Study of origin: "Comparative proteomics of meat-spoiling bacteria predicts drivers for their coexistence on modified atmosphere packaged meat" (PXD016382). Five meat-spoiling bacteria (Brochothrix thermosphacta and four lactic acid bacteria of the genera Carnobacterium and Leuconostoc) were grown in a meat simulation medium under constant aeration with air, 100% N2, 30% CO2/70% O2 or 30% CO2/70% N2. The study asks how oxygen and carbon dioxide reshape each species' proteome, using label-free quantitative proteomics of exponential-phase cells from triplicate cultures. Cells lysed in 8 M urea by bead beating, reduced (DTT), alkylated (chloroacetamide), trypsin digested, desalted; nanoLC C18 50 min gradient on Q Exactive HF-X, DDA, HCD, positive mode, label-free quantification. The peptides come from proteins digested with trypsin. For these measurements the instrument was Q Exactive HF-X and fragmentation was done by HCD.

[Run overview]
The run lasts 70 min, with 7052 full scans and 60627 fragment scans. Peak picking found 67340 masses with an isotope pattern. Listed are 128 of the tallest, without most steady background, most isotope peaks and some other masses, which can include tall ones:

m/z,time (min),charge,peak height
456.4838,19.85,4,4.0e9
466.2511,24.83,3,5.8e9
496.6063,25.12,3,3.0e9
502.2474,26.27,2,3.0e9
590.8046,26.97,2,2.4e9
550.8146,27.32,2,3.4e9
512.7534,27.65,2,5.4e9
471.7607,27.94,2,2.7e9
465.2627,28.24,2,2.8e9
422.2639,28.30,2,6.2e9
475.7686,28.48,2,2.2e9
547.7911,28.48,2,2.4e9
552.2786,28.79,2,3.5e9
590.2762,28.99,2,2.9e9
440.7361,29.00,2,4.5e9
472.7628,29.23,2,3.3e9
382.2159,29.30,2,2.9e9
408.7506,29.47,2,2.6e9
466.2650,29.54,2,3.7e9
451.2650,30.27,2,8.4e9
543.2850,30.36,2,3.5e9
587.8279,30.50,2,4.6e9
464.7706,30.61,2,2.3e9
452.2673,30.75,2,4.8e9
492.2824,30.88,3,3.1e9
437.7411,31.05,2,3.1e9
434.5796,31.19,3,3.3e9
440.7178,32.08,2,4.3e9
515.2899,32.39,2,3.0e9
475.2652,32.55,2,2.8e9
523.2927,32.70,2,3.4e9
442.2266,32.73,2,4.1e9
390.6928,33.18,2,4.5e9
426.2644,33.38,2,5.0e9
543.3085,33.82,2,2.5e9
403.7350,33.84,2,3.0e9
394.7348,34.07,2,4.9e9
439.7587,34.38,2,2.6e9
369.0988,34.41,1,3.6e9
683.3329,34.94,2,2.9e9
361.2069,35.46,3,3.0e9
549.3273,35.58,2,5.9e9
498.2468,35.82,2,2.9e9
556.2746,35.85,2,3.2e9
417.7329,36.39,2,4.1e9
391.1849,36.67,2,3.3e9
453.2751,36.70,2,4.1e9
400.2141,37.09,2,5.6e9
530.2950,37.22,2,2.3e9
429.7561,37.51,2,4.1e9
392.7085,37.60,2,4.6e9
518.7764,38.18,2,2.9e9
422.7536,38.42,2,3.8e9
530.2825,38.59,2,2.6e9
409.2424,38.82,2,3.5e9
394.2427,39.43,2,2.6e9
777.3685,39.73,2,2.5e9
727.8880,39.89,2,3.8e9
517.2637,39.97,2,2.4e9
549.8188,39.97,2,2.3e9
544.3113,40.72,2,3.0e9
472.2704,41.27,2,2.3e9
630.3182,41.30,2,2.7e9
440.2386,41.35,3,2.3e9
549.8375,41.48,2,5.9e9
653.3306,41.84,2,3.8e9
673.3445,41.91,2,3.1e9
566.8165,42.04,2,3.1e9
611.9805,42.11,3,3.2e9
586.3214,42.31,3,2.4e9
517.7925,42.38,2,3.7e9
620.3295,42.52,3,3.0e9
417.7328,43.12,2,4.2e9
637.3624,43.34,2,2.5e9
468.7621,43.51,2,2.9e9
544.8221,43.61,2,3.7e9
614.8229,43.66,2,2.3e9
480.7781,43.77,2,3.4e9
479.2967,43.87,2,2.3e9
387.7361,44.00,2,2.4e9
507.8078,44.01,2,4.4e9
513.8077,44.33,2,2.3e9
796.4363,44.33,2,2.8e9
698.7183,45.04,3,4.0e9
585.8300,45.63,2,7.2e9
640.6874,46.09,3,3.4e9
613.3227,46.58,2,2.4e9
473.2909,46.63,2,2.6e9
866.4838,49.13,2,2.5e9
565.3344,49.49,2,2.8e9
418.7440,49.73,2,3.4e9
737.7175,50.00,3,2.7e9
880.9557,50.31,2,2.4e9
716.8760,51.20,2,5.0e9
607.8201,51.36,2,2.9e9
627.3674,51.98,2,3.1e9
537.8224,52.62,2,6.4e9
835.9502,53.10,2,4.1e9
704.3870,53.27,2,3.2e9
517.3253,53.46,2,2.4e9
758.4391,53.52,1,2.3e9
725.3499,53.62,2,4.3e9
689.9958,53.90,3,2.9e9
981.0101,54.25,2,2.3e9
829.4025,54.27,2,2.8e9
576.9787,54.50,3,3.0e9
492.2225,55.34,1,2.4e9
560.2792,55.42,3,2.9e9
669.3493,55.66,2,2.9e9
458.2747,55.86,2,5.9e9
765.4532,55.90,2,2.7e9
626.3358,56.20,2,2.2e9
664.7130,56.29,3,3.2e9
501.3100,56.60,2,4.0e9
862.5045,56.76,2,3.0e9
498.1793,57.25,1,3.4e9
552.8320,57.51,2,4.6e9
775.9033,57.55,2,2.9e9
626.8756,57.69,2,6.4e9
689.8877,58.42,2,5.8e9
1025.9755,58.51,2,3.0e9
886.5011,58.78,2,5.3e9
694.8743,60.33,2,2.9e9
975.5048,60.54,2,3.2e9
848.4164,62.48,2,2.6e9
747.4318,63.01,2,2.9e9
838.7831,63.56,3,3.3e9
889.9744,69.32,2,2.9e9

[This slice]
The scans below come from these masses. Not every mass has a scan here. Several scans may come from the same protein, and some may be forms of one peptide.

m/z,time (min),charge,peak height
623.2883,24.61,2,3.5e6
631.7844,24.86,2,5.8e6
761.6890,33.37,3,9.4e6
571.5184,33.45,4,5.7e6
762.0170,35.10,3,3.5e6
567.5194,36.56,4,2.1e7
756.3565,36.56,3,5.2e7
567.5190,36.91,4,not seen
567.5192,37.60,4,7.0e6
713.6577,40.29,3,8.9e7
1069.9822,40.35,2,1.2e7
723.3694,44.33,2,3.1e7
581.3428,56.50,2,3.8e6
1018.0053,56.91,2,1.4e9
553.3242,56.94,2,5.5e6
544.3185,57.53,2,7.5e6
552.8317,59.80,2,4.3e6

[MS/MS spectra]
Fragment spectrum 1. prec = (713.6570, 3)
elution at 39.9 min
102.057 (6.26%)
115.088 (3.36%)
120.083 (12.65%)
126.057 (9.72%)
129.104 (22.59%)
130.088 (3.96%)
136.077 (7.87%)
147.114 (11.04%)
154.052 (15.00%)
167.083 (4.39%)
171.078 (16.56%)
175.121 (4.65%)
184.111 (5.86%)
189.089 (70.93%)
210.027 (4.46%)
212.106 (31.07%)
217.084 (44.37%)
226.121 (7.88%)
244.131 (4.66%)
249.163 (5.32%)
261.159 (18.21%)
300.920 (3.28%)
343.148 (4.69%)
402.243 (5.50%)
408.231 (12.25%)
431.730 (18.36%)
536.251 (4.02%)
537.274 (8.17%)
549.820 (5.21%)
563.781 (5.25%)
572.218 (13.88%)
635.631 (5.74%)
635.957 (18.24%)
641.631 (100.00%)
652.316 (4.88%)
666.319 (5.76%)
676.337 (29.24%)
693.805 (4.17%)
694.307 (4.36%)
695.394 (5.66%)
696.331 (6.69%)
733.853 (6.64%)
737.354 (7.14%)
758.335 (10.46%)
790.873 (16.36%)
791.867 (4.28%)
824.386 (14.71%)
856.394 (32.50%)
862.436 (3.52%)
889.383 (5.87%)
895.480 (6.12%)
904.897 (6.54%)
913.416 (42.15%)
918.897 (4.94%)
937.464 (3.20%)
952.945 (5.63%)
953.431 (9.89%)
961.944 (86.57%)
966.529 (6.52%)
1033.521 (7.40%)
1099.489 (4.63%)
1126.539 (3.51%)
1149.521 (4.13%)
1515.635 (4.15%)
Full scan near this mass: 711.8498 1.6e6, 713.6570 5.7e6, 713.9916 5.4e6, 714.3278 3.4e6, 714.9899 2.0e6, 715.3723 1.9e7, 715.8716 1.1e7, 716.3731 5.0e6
Peak assignments:
ion	m/z
y1	147.114
y2	261.159
y3	408.231
y4	537.274
y5	666.319
y6	737.354
y7	824.386
y11 2+	676.337
y12 2+	733.853
y13 2+	790.873
y14 2+	856.394
y15 2+	913.416
y16 2+	961.944
y16 3+	641.631
b2	217.084
y1-H2O	129.104
y1-NH3	130.088
y2-NH3	244.131
y15-NH3 2+	904.897
y16-H2O 2+	952.945
y16-NH3 2+	953.431
a2	189.089
int PN-CO	184.111
int PN	212.106
int PNM	343.148
int PNMND	572.218
immonium E	102.057
immonium F	120.083
Peptide matches: {"SEPNMNDERELSAEEFNK": "99%"}
Protein: Phosphoketolase family protein (KII88_08430, A0AB35G1H8)

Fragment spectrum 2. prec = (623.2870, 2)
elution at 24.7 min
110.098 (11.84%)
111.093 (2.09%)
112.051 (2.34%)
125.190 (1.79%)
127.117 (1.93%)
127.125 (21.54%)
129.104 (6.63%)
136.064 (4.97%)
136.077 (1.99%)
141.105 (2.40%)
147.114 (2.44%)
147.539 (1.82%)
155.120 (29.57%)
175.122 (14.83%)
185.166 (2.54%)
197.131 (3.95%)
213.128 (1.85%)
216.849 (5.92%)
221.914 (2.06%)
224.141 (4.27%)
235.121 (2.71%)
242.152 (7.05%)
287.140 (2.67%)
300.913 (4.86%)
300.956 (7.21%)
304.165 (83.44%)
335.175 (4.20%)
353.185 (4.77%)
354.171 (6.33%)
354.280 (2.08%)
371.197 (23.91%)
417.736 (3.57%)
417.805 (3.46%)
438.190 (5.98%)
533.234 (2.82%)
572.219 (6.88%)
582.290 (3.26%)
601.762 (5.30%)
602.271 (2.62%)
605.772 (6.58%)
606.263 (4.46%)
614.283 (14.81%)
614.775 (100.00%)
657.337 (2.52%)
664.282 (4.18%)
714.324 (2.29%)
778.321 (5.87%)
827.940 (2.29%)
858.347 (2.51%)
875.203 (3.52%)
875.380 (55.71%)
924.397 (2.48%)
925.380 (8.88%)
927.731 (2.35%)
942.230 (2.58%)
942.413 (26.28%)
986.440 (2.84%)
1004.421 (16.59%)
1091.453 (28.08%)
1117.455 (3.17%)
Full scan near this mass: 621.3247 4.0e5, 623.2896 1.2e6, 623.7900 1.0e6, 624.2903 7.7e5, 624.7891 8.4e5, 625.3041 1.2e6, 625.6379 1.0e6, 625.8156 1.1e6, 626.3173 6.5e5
Peak assignments:
ion	m/z
y1	175.122
y2	304.165
y4	533.234
y5	664.282
y6	778.321
y7	875.380
y7 2+	438.190
y8	1004.421
y9	1091.453
b1	155.120
b2	242.152
b3	371.197
b5	582.290
b8	942.413
y2-NH3	287.140
y7-NH3	858.347
b2-H2O	224.141
b3-H2O	353.185
b3-NH3	354.171
b8-H2O	924.397
b8-NH3	925.380
a1	127.125
prec-H2O 2+	614.283
prec-NH3 2+	614.775
int PNMND	572.219
Peptide matches: {"[Delta:H(2)C(2)]-KSEPNMNDER": "90%"}
Protein: Phosphoketolase family protein (KII88_08430, A0AB35G1H8)

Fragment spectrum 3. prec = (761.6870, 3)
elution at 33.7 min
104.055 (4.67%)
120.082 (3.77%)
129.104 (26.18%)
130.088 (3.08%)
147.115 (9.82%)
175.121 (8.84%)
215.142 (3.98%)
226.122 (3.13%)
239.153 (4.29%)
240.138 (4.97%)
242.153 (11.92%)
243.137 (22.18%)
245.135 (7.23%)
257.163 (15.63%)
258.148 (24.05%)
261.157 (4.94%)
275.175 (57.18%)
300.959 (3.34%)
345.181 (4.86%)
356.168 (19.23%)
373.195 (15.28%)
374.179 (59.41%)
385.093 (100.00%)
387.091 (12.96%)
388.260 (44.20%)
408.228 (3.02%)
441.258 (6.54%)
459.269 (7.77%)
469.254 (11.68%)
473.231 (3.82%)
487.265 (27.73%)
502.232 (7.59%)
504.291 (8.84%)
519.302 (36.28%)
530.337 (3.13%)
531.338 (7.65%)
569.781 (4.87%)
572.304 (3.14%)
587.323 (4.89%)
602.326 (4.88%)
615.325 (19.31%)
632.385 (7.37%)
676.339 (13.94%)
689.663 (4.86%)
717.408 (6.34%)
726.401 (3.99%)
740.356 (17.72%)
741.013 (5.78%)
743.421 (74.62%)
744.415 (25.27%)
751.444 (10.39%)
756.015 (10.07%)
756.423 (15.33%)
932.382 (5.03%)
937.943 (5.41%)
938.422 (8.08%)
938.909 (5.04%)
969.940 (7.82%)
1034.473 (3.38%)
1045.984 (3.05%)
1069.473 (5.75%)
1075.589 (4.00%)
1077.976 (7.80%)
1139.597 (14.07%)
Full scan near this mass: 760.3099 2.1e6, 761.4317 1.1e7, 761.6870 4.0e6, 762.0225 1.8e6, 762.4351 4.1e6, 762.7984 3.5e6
Relative to scan 1, this peptide measures about 144.09 Da heavier. Shared peaks include that scan's y1, y2, y3 and y11 2+.
Peak assignments:
ion	m/z
y1	147.115
y2	261.157
y3	408.228
y11 2+	676.339
y16 2+	969.940
y17 2+	1034.473
y18 2+	1077.976
b3	345.181
b8	932.382
b16 2+	938.422
y1-H2O	129.104
y1-NH3	130.088
y16-CH4SO 2+	937.943
y18-CH4SO 2+	1045.984
y18-NH3 2+	1069.473
prec-CH4SO 3+	740.356
prec-NH3 3+	756.015
immonium M	104.055
immonium F	120.082
Peptide matches: {"KSEPNM[Oxidation]NDERELSAEEFNK": "90%"}
Protein: Phosphoketolase family protein (KII88_08430, A0AB35G1H8)

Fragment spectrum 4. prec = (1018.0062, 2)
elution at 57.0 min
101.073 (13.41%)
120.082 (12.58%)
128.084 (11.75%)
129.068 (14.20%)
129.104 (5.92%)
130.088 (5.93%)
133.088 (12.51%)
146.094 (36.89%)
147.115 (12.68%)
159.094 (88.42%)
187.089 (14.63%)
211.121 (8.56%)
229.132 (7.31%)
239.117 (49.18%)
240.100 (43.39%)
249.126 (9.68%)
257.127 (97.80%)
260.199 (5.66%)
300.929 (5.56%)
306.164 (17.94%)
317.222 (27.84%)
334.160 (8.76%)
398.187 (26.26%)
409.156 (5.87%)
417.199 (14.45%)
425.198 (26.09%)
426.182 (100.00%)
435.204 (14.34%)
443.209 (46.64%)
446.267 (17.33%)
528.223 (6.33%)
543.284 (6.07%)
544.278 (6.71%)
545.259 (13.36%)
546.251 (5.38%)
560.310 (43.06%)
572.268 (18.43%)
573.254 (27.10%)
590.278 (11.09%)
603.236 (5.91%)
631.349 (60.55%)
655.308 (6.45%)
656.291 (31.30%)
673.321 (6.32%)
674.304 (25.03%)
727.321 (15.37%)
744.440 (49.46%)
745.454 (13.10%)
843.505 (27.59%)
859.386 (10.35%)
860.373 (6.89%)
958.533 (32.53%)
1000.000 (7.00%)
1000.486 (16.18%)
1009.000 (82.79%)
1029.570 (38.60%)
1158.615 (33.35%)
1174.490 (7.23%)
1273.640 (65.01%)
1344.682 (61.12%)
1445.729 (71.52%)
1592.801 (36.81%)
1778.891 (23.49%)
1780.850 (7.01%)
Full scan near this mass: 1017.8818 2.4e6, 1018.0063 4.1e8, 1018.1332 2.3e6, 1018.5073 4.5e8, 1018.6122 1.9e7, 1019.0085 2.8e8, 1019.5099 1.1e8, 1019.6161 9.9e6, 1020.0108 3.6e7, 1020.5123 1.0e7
Peak assignments:
ion	m/z
y1	147.115
y2	260.199
y3	317.222
y4	446.267
y5	560.310
y6	631.349
y7	744.440
y8	843.505
y9	958.533
y10	1029.570
y11	1158.615
y12	1273.640
y13	1344.682
y14	1445.729
y15	1592.801
y16	1778.891
b2	257.127
b3	443.209
b4	590.278
y1-H2O	129.104
y1-NH3	130.088
y5-NH3	543.284
b2-H2O	239.117
b2-NH3	240.100
b3-H2O	425.198
b3-NH3	426.182
b4-H2O	572.268
b4-NH3	573.254
b5-H2O	673.321
b5-NH3	674.304
b7-H2O	859.386
b7-NH3	860.373
b10-H2O	1174.490
a1	101.073
a2	229.132
prec-H2O 2+	1009.000
int FT	249.126
int WF-CO	306.164
int WF	334.160
immonium F	120.082
immonium W	159.094
Peptide matches: {"QQWFTADEADVLANEGLK": "99%"}
Protein: Phosphoketolase family protein (KII88_08430, A0AB35G1H8)

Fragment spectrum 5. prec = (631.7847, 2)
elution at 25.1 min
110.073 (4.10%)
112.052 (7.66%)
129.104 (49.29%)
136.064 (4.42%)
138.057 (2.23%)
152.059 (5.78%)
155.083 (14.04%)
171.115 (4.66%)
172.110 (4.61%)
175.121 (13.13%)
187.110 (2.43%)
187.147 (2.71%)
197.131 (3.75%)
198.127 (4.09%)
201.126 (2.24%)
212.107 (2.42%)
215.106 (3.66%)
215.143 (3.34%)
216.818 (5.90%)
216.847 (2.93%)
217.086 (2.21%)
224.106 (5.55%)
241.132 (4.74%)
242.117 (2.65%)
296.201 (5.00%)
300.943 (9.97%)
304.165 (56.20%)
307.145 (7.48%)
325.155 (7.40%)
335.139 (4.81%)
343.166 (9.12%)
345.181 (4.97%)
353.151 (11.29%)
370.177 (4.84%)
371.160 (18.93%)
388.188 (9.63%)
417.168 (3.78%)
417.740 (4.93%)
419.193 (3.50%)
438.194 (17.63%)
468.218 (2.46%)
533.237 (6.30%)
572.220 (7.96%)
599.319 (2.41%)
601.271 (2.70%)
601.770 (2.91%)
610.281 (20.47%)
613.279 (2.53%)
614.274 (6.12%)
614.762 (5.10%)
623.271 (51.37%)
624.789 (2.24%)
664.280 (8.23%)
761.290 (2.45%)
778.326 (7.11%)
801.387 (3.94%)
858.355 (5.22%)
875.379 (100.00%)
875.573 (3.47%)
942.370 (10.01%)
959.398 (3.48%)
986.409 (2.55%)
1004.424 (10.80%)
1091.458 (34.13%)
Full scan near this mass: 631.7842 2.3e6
Relative to scan 2, this peptide measures about 17.00 Da heavier. Recurring here: that scan's y2, y4, y5, y6, y7, y7 2+, y8 and y9. Shifted by that mass: scan 2's b1 to 172.110, b3 to 388.188, b8 to 959.398.
Peak assignments:
ion	m/z
y1	175.121
y2	304.165
y3	419.193
y4	533.237
y5	664.280
y6	778.326
y7	875.379
y7 2+	438.194
y8	1004.424
y9	1091.458
b1	172.110
b3	388.188
b8	959.398
y7-NH3	858.355
y8-H2O	986.409
b2-H2O	241.132
b2-NH3	242.117
b3-H2O	370.177
b3-NH3	371.160
b4-NH3	468.218
b8-NH3	942.370
prec-NH3 2+	623.271
int PN	212.107
int SE	217.086
int PNMND	572.220
Peptide matches: {"[Carbamyl]-KSEPNMNDER": "90%"}
Protein: Phosphoketolase family protein (KII88_08430, A0AB35G1H8)

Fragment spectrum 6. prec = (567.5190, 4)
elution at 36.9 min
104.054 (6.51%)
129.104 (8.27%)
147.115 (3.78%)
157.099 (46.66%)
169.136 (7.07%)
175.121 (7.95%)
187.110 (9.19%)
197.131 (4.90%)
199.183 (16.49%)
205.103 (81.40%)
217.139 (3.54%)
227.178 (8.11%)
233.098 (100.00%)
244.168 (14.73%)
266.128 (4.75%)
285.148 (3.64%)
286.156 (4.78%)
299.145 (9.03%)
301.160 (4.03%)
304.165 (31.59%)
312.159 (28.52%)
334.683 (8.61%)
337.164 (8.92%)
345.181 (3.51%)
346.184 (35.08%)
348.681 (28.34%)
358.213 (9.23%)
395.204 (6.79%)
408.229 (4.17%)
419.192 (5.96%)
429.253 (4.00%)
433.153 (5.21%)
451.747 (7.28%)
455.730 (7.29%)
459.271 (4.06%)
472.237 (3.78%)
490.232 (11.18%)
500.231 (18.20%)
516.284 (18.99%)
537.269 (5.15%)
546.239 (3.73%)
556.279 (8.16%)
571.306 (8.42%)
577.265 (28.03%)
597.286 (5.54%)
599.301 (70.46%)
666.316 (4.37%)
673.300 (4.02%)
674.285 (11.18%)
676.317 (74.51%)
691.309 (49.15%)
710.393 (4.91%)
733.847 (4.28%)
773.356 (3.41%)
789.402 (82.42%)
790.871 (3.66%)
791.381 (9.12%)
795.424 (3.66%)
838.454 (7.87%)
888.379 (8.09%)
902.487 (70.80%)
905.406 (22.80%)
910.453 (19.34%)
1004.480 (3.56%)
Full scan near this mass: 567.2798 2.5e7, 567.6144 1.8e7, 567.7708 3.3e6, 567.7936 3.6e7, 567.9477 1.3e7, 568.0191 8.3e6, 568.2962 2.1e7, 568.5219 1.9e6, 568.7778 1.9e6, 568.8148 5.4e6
Relative to scan 3, this peptide measures about 15.99 Da lighter. Shared peaks include scan 3's b3, y1 and y3.
Peak assignments:
ion	m/z
y1	147.115
y3	408.229
y4	537.269
y5	666.316
y12 2+	733.847
y13 2+	790.871
b3	345.181
b5	556.279
y1-H2O	129.104
immonium M	104.054
Peptide matches: {"KSEPNMNDERELSAEEFNK": "90%"}
Protein: Phosphoketolase family protein (KII88_08430, A0AB35G1H8)

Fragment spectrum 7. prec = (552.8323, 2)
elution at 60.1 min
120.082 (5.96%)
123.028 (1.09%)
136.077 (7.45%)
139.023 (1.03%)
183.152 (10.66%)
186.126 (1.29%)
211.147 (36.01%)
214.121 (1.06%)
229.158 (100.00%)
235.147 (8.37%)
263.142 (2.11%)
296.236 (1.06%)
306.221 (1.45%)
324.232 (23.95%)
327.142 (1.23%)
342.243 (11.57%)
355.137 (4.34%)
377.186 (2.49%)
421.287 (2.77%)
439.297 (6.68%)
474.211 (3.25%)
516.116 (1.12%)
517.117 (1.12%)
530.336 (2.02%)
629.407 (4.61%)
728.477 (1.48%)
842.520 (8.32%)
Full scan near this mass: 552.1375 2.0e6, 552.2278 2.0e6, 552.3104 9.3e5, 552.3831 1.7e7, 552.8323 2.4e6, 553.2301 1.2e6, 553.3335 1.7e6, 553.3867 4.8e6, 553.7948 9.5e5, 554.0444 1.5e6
Peak assignments:
ion	m/z
y4	530.336
y5	629.407
y6	728.477
y7	842.520
b2	263.142
b3	377.186
a2	235.147
immonium Y	136.077
Peptide matches: {"YVNVVELLR": "90%"}
Protein: Phosphoketolase family protein (KII88_08430, A0AB35G1H8)

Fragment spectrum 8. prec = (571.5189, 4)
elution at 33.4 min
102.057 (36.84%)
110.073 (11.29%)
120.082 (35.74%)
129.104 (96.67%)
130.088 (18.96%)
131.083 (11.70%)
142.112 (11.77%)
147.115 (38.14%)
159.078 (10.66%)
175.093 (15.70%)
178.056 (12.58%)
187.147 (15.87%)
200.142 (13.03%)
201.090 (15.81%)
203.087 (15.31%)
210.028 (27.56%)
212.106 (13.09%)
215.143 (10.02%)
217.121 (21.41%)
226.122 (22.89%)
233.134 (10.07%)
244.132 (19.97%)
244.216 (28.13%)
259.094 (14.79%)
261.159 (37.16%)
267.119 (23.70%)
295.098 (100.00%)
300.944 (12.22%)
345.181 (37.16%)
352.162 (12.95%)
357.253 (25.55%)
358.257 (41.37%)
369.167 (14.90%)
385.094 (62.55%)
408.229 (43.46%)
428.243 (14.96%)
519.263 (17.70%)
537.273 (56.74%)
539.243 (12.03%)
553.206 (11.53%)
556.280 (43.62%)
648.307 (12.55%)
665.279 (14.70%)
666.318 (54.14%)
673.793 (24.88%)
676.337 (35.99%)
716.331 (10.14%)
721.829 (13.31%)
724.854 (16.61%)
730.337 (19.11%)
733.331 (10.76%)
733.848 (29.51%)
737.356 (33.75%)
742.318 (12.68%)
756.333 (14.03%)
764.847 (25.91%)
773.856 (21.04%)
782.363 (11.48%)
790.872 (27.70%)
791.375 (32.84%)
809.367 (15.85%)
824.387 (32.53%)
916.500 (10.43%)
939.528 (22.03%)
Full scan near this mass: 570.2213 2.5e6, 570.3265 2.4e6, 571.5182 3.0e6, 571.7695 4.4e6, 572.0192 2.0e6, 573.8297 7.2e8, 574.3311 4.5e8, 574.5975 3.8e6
The same neutral mass as scan 3, in a different charge state and at about the same time. Shared peaks include that scan's b3, y1, y2, y3 and y11 2+.
Peak assignments:
ion	m/z
y1	147.115
y2	261.159
y2 2+	131.083
y3	408.229
y4	537.273
y5	666.318
y6	737.356
y7	824.387
y11 2+	676.337
y12 2+	733.848
y13 2+	790.872
b3	345.181
b5	556.280
b6 2+	352.162
b11 2+	673.793
b12 2+	730.337
b13 2+	773.856
b14 2+	809.367
y1-H2O	129.104
y1-NH3	130.088
y2-NH3	244.132
y4-H2O	519.263
y5-H2O	648.307
y13-NH3 2+	782.363
b11-NH3 2+	665.279
b12-NH3 2+	721.829
b13-H2O 2+	764.847
int SA	159.078
int AE	201.090
int PN	212.106
int EE	259.094
immonium E	102.057
immonium F	120.082
y13 2+ M+1	791.375
Peptide matches: {"KSEPNM[Oxidation]NDERELSAEEFNK": "99%"}
Protein: Phosphoketolase family protein (KII88_08430, A0AB35G1H8)

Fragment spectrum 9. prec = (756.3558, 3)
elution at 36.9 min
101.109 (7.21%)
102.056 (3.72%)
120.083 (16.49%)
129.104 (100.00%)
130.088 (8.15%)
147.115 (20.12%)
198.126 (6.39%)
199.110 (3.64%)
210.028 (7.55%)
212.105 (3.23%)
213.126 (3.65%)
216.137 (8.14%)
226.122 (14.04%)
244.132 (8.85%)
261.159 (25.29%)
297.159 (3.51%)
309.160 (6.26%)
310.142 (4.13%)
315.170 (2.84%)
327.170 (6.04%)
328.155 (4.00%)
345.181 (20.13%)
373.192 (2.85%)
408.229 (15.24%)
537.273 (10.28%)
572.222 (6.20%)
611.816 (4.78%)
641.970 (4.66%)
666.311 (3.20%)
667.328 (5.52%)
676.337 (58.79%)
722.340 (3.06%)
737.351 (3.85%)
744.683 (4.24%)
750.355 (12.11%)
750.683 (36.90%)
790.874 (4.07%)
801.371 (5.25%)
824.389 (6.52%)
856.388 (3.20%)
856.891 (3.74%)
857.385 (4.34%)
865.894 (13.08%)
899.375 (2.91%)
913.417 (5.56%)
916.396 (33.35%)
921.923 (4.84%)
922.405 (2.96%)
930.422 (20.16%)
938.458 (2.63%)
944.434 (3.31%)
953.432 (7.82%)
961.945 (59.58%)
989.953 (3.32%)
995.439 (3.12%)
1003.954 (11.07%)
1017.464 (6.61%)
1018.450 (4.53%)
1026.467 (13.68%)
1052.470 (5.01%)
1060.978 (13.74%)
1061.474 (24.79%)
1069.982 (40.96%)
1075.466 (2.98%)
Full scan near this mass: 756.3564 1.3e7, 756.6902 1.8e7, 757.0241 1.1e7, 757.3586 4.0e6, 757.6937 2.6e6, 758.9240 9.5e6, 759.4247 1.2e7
Same neutral mass as scan 6, in a different charge state and at about the same time. Recurring here: that scan's b3, y1, y3, y4 and y13 2+.
Peak assignments:
ion	m/z
y1	147.115
y2	261.159
y3	408.229
y4	537.273
y6	737.351
y7	824.389
y10 2+	611.816
y11 2+	676.337
y13 2+	790.874
y14 2+	856.388
y15 2+	913.417
y16 2+	961.945
y17 2+	1026.467
y18 2+	1069.982
b2	216.137
b3	345.181
b7	801.371
b8	916.396
b12 2+	722.340
b15 2+	865.894
b16 2+	930.422
b17 2+	1003.954
b18 2+	1060.978
y1-H2O	129.104
y1-NH3	130.088
y2-NH3	244.132
y11-H2O 2+	667.328
y16-NH3 2+	953.432
y17-H2O 2+	1017.464
y18-NH3 2+	1061.474
b2-H2O	198.126
b2-NH3	199.110
b3-H2O	327.170
b3-NH3	328.155
b8-NH3	899.375
b15-H2O 2+	856.891
b15-NH3 2+	857.385
b17-NH3 2+	995.439
b18-NH3 2+	1052.470
a1	101.109
prec-H2O 3+	750.355
prec-NH3 3+	750.683
int PN	212.105
int PNMND	572.222
immonium E	102.056
immonium F	120.083
Peptide matches: {"KSEPNMNDERELSAEEFNK": "99%"}
Protein: Phosphoketolase family protein (KII88_08430, A0AB35G1H8)

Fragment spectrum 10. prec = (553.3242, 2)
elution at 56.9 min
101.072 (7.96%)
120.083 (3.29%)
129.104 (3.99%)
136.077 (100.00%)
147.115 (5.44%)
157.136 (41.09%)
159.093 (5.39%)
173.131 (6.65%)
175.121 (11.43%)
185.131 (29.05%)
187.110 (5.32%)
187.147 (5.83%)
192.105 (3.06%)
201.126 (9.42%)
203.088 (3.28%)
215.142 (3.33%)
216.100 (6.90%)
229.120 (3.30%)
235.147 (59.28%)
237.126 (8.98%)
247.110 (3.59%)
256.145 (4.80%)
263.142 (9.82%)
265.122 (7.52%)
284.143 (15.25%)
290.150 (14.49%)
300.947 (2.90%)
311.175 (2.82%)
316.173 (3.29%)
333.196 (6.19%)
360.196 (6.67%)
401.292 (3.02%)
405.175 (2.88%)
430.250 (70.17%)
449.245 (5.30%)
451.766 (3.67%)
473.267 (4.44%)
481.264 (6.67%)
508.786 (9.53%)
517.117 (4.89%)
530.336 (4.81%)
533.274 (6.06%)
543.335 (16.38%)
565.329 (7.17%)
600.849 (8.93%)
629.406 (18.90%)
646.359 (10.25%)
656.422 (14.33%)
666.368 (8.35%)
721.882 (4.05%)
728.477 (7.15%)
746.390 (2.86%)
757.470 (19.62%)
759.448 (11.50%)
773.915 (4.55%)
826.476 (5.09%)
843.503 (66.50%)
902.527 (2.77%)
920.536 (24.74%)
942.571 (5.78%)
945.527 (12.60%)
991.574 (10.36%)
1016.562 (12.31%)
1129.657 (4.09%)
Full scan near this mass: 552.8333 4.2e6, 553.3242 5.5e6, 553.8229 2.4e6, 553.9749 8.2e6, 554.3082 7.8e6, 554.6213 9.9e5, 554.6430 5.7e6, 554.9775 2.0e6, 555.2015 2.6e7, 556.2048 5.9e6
Relative to scan 7, this peptide measures about 0.98 Da heavier. Shared peaks include that scan's b2, y4, y5 and y6. Moved by the same mass: scan 7's y7 to 843.503.
Peak assignments:
ion	m/z
y1	175.121
y3	401.292
y4	530.336
y5	629.406
y6	728.477
y7	843.503
y8	942.571
b2	263.142
y7-NH3	826.476
a2	235.147
immonium Y	136.077
Peptide matches: {"YVN[Deamidated]VVELLR": "99%"}
Protein: Phosphoketolase family protein (KII88_08430, A0AB35G1H8)

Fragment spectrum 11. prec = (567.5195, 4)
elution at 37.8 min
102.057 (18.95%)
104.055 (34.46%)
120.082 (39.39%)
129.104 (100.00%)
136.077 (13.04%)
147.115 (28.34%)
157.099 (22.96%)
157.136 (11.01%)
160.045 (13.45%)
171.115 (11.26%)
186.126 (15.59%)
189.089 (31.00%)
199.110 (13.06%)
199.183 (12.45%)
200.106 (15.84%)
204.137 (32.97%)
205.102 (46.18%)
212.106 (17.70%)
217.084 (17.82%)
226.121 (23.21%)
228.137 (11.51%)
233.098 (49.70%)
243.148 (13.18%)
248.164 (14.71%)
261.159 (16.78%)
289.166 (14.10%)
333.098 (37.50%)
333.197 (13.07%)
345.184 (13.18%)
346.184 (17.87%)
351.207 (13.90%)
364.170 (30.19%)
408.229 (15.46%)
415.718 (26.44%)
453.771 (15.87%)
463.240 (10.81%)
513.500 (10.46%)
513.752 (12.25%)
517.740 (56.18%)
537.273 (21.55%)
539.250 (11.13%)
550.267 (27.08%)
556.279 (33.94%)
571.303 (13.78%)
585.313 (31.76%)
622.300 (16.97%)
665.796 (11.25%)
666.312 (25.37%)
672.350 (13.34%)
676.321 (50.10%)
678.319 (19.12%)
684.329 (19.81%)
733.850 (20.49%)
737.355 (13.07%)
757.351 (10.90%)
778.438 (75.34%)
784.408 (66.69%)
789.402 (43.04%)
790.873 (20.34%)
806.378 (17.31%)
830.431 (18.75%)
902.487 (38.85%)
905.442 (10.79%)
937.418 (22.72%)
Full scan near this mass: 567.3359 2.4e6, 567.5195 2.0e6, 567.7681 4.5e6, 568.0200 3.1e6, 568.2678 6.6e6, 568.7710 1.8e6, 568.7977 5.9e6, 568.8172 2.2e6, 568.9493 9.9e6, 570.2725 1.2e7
Same precursor as scan 6. Shared peaks include scan 6's b3, b5, y1, y3, y4, y5, y12 2+ and y13 2+.
Peak assignments:
ion	m/z
y1	147.115
y2	261.159
y3	408.229
y4	537.273
y5	666.312
y6	737.355
y12 2+	733.850
y13 2+	790.873
b3	345.184
b5	556.279
b11 2+	665.796
y1-H2O	129.104
y2-H2O	243.148
y7-H2O	806.378
b2-NH3	199.110
b5-NH3	539.250
immonium E	102.057
immonium M	104.055
immonium F	120.082
Peptide matches: {"KSEPNMNDERELSAEEFNK": "99%"}
Protein: Phosphoketolase family protein (KII88_08430, A0AB35G1H8)

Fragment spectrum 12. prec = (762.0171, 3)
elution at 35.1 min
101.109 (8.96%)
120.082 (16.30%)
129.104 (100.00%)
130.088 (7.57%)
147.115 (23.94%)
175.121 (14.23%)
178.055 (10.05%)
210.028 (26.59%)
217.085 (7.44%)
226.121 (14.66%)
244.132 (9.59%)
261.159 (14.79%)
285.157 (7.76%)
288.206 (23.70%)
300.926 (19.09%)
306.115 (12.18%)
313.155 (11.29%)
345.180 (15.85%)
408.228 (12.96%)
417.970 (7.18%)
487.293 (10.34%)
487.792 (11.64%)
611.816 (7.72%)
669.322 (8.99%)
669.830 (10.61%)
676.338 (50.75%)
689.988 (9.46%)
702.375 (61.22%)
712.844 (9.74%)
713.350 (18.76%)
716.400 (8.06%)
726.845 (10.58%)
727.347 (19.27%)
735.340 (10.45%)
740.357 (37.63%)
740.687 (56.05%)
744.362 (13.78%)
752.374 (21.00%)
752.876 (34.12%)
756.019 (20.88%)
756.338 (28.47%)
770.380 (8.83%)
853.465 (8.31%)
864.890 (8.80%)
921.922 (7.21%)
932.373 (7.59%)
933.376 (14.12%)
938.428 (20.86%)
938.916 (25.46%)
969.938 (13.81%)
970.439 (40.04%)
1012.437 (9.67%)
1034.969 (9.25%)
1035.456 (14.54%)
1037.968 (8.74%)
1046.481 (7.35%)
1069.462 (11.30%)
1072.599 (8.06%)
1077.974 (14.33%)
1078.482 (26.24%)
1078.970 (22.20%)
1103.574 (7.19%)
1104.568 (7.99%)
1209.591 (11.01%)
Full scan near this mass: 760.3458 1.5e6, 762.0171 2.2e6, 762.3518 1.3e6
Compared with scan 8, the neutral mass is about 0.98 Da heavier. Recurring here: scan 8's b3, y1, y2, y3 and y11 2+.
Peak assignments:
ion	m/z
y1	147.115
y2	261.159
y3	408.228
y10 2+	611.816
y11 2+	676.338
y14 2+	864.890
y16 2+	970.439
y17 2+	1034.969
y18 2+	1078.482
b3	345.180
b8	933.376
b16 2+	938.916
b17 2+	1012.437
b18 2+	1069.462
y1-H2O	129.104
y1-NH3	130.088
y2-NH3	244.132
y16-CH4SO 2+	938.428
a1	101.109
prec-CH4SO 3+	740.687
prec-H2O 3+	756.019
prec-NH3 3+	756.338
immonium F	120.082
Peptide matches: {"KSEPNM[Oxidation]N[Deamidated]DERELSAEEFNK": "75%", "KSEPN[Deamidated]M[Oxidation]NDERELSAEEFNK": "15%"}
Same sequence; the site is what is uncertain.
Protein: Phosphoketolase family protein (KII88_08430, A0AB35G1H8)

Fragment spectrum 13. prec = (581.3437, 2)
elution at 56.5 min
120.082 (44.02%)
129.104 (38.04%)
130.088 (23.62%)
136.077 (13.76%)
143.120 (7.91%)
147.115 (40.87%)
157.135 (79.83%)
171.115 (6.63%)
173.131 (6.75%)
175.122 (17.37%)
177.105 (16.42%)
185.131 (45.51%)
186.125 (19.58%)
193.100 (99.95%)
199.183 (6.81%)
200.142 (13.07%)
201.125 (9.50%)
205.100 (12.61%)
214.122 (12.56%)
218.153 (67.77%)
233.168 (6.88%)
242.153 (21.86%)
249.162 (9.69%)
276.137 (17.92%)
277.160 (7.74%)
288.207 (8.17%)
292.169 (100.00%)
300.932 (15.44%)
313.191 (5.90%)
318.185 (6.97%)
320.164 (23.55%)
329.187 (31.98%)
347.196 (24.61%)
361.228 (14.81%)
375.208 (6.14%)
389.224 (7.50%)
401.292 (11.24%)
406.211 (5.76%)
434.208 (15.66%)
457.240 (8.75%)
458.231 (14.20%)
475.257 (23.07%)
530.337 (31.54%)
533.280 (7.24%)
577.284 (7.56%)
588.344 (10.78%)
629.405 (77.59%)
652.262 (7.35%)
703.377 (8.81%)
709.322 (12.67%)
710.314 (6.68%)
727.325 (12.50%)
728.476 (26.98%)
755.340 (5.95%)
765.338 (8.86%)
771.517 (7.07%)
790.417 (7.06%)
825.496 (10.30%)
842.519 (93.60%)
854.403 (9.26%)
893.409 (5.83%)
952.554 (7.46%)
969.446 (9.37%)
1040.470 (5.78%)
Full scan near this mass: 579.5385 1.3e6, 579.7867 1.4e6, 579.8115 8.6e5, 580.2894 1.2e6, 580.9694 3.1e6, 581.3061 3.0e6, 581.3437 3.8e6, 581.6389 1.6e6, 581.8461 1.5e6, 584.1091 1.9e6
Relative to scan 7, the neutral mass is about 57.02 Da heavier. Recurring here: that scan's y4, y5, y6 and y7. Moved by the same mass: that scan's b2 to 320.164, b3 to 434.208.
Peak assignments:
ion	m/z
y1	175.122
y2	288.207
y3	401.292
y4	530.337
y5	629.405
y6	728.476
y7	842.519
b2	320.164
b3	434.208
b4	533.280
y7-NH3	825.496
a1	193.100
a2	292.169
a3	406.211
int VN-CO	186.125
int VN	214.122
int VNV	313.191
immonium Y	136.077
Peptide matches: {"[Carbamidomethyl]-YVNVVELLR": "70%"}
Protein: Phosphoketolase family protein (KII88_08430, A0AB35G1H8), if the peptide is right

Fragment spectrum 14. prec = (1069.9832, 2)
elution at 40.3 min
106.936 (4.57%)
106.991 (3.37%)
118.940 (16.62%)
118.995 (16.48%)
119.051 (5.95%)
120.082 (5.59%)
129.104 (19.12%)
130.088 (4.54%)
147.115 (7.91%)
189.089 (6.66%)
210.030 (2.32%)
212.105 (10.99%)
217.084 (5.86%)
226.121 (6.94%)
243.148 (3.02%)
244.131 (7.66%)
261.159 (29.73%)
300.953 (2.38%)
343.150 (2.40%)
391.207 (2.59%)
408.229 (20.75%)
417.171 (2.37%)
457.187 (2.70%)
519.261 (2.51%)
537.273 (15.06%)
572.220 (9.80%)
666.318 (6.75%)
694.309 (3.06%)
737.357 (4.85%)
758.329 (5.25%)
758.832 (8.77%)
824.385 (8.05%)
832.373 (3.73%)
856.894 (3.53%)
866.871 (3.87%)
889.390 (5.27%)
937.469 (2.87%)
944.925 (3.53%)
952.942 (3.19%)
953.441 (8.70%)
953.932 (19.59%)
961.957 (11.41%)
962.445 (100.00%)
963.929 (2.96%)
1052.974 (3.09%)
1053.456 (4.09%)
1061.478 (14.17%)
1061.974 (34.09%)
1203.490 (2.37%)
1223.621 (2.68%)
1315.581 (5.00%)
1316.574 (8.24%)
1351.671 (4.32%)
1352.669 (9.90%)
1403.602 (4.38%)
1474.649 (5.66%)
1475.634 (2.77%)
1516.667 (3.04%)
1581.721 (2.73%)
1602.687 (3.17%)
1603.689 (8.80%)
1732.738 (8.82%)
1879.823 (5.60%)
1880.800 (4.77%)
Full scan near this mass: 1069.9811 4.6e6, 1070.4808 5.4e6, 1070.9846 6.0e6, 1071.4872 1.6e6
Same neutral mass as scan 1, in a different charge state and at about the same time. Recurring here: scan 1's b2, y1, y2, y3, y4, y5, y6 and y7.
Peak assignments:
ion	m/z
y1	147.115
y2	261.159
y3	408.229
y4	537.273
y5	666.318
y6	737.357
y7	824.385
y8	937.469
y11	1351.671
b2	217.084
b11	1315.581
b14	1602.687
y1-H2O	129.104
y1-NH3	130.088
y2-H2O	243.148
y2-NH3	244.131
y3-NH3	391.207
y4-H2O	519.261
y16-H2O 2+	952.942
y16-NH3 2+	953.441
a2	189.089
prec-NH3 2+	1061.478
int PNM	343.150
int PNMND	572.220
immonium F	120.082
prec-NH3 2+ M+1	1061.974
Peptide matches: {"SEPNMNDERELSAEEFNK": "99%"}
Protein: Phosphoketolase family protein (KII88_08430, A0AB35G1H8)

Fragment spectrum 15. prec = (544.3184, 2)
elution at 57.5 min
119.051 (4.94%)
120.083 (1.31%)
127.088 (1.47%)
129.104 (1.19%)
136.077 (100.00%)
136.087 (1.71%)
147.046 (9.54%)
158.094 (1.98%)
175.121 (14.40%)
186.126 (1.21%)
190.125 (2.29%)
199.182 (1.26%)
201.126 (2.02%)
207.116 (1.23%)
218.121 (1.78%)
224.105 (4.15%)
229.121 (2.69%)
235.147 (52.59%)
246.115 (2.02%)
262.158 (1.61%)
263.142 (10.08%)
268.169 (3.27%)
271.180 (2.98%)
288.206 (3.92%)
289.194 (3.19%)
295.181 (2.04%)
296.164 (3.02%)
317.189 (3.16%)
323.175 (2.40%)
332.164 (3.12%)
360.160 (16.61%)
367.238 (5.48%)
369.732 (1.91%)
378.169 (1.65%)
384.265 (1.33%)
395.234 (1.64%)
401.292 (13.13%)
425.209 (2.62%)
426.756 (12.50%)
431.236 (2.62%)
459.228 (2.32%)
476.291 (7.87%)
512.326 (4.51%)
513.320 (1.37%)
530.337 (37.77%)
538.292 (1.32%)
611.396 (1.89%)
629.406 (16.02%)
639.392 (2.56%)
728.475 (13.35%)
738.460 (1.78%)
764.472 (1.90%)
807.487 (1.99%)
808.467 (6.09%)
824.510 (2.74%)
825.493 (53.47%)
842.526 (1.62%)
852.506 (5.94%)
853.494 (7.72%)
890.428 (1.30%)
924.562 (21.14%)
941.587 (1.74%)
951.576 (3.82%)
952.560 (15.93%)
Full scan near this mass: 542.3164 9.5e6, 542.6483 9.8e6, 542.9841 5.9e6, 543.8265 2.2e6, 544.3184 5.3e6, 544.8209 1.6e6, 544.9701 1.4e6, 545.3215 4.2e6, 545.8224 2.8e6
Peak assignments: none
Peptide matches: no confident match

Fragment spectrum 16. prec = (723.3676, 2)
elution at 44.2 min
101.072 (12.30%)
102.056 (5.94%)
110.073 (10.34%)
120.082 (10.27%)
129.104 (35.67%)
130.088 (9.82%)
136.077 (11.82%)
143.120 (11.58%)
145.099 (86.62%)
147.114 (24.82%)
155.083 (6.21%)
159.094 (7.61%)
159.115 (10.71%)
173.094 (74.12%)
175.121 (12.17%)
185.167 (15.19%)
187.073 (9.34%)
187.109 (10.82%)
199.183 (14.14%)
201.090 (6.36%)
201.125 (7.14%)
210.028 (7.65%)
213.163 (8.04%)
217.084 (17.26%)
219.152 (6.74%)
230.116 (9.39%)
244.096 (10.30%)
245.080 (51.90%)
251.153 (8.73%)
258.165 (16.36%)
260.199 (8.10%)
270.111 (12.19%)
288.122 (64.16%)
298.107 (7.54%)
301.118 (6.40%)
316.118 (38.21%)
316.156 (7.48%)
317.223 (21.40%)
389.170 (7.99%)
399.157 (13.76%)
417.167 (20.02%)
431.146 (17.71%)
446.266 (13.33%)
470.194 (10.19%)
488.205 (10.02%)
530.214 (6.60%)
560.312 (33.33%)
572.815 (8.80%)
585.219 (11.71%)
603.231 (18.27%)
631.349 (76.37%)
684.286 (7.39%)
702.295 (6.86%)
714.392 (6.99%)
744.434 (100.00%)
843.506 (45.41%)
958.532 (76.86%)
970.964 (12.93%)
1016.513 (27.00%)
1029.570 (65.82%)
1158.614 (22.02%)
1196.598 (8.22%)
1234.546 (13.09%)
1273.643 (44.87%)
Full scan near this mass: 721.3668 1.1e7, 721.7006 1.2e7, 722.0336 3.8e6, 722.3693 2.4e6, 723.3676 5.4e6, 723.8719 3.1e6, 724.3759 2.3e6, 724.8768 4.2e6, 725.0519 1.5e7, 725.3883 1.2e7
Compared with scan 4, the neutral mass is about 589.28 Da lighter. Shared peaks include that scan's y5, y6, y7, y8, y9, y10, y11 and y12.
Peak assignments:
ion	m/z
y1	147.114
y2	260.199
y3	317.223
y4	446.266
y5	560.312
y6	631.349
y7	744.434
y8	843.506
y9	958.532
y10	1029.570
y11	1158.614
y12	1273.643
b2	173.094
b3	288.122
b4	417.167
b5	488.205
b6	603.231
y1-H2O	129.104
y1-NH3	130.088
b2-H2O	155.083
b3-H2O	270.111
b4-H2O	399.157
b5-H2O	470.194
b6-H2O	585.219
b7-H2O	684.286
a2	145.099
a4	389.170
int VL-CO	185.167
int AD	187.073
int EA	201.090
int VL	213.163
int DE-CO	217.084
int NE	244.096
int DE	245.080
int ADE-H2O	298.107
int NEG	301.118
int ADE	316.118
int DEAD	431.146
immonium E	102.056
Peptide matches: {"TADEADVLANEGLK": "99%"}
Protein: Phosphoketolase family protein (KII88_08430, A0AB35G1H8)

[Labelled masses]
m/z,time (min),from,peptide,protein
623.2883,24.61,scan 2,[Delta:H(2)C(2)]-KSEPNMNDER,Phosphoketolase family protein (A0AB35G1H8)
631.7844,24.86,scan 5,[Carbamyl]-KSEPNMNDER,Phosphoketolase family protein (A0AB35G1H8)
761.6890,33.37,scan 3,KSEPNM[Oxidation]NDERELSAEEFNK,Phosphoketolase family protein (A0AB35G1H8)
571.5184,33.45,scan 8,KSEPNM[Oxidation]NDERELSAEEFNK,Phosphoketolase family protein (A0AB35G1H8)
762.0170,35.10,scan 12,KSEPNM[Oxidation]N[Deamidated]DERELSAEEFNK (site uncertain),Phosphoketolase family protein (A0AB35G1H8)
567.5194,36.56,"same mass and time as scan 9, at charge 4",KSEPNMNDERELSAEEFNK,Phosphoketolase family protein (A0AB35G1H8)
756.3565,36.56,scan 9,KSEPNMNDERELSAEEFNK,Phosphoketolase family protein (A0AB35G1H8)
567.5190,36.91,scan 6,KSEPNMNDERELSAEEFNK,Phosphoketolase family protein (A0AB35G1H8)
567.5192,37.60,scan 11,KSEPNMNDERELSAEEFNK,Phosphoketolase family protein (A0AB35G1H8)
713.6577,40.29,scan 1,SEPNMNDERELSAEEFNK,Phosphoketolase family protein (A0AB35G1H8)
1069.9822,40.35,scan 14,SEPNMNDERELSAEEFNK,Phosphoketolase family protein (A0AB35G1H8)
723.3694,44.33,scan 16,TADEADVLANEGLK,Phosphoketolase family protein (A0AB35G1H8)
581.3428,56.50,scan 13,[Carbamidomethyl]-YVNVVELLR (uncertain),"Phosphoketolase family protein (A0AB35G1H8), if the peptide is right"
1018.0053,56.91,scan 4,QQWFTADEADVLANEGLK,Phosphoketolase family protein (A0AB35G1H8)
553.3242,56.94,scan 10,YVN[Deamidated]VVELLR,Phosphoketolase family protein (A0AB35G1H8)
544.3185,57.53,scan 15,not assigned,-
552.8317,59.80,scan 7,YVNVVELLR,Phosphoketolase family protein (A0AB35G1H8)

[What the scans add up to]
- Scans 1, 2, 3, 4, 5, 6, 7, 8, 9, 10, 11, 12, 14 and 16: 6 peptides of Phosphoketolase family protein (KII88_08430, A0AB35G1H8). These scans cover residues 608-625, 671-679 and 683-701 of its 817 residues. Scan 13 may belong here too.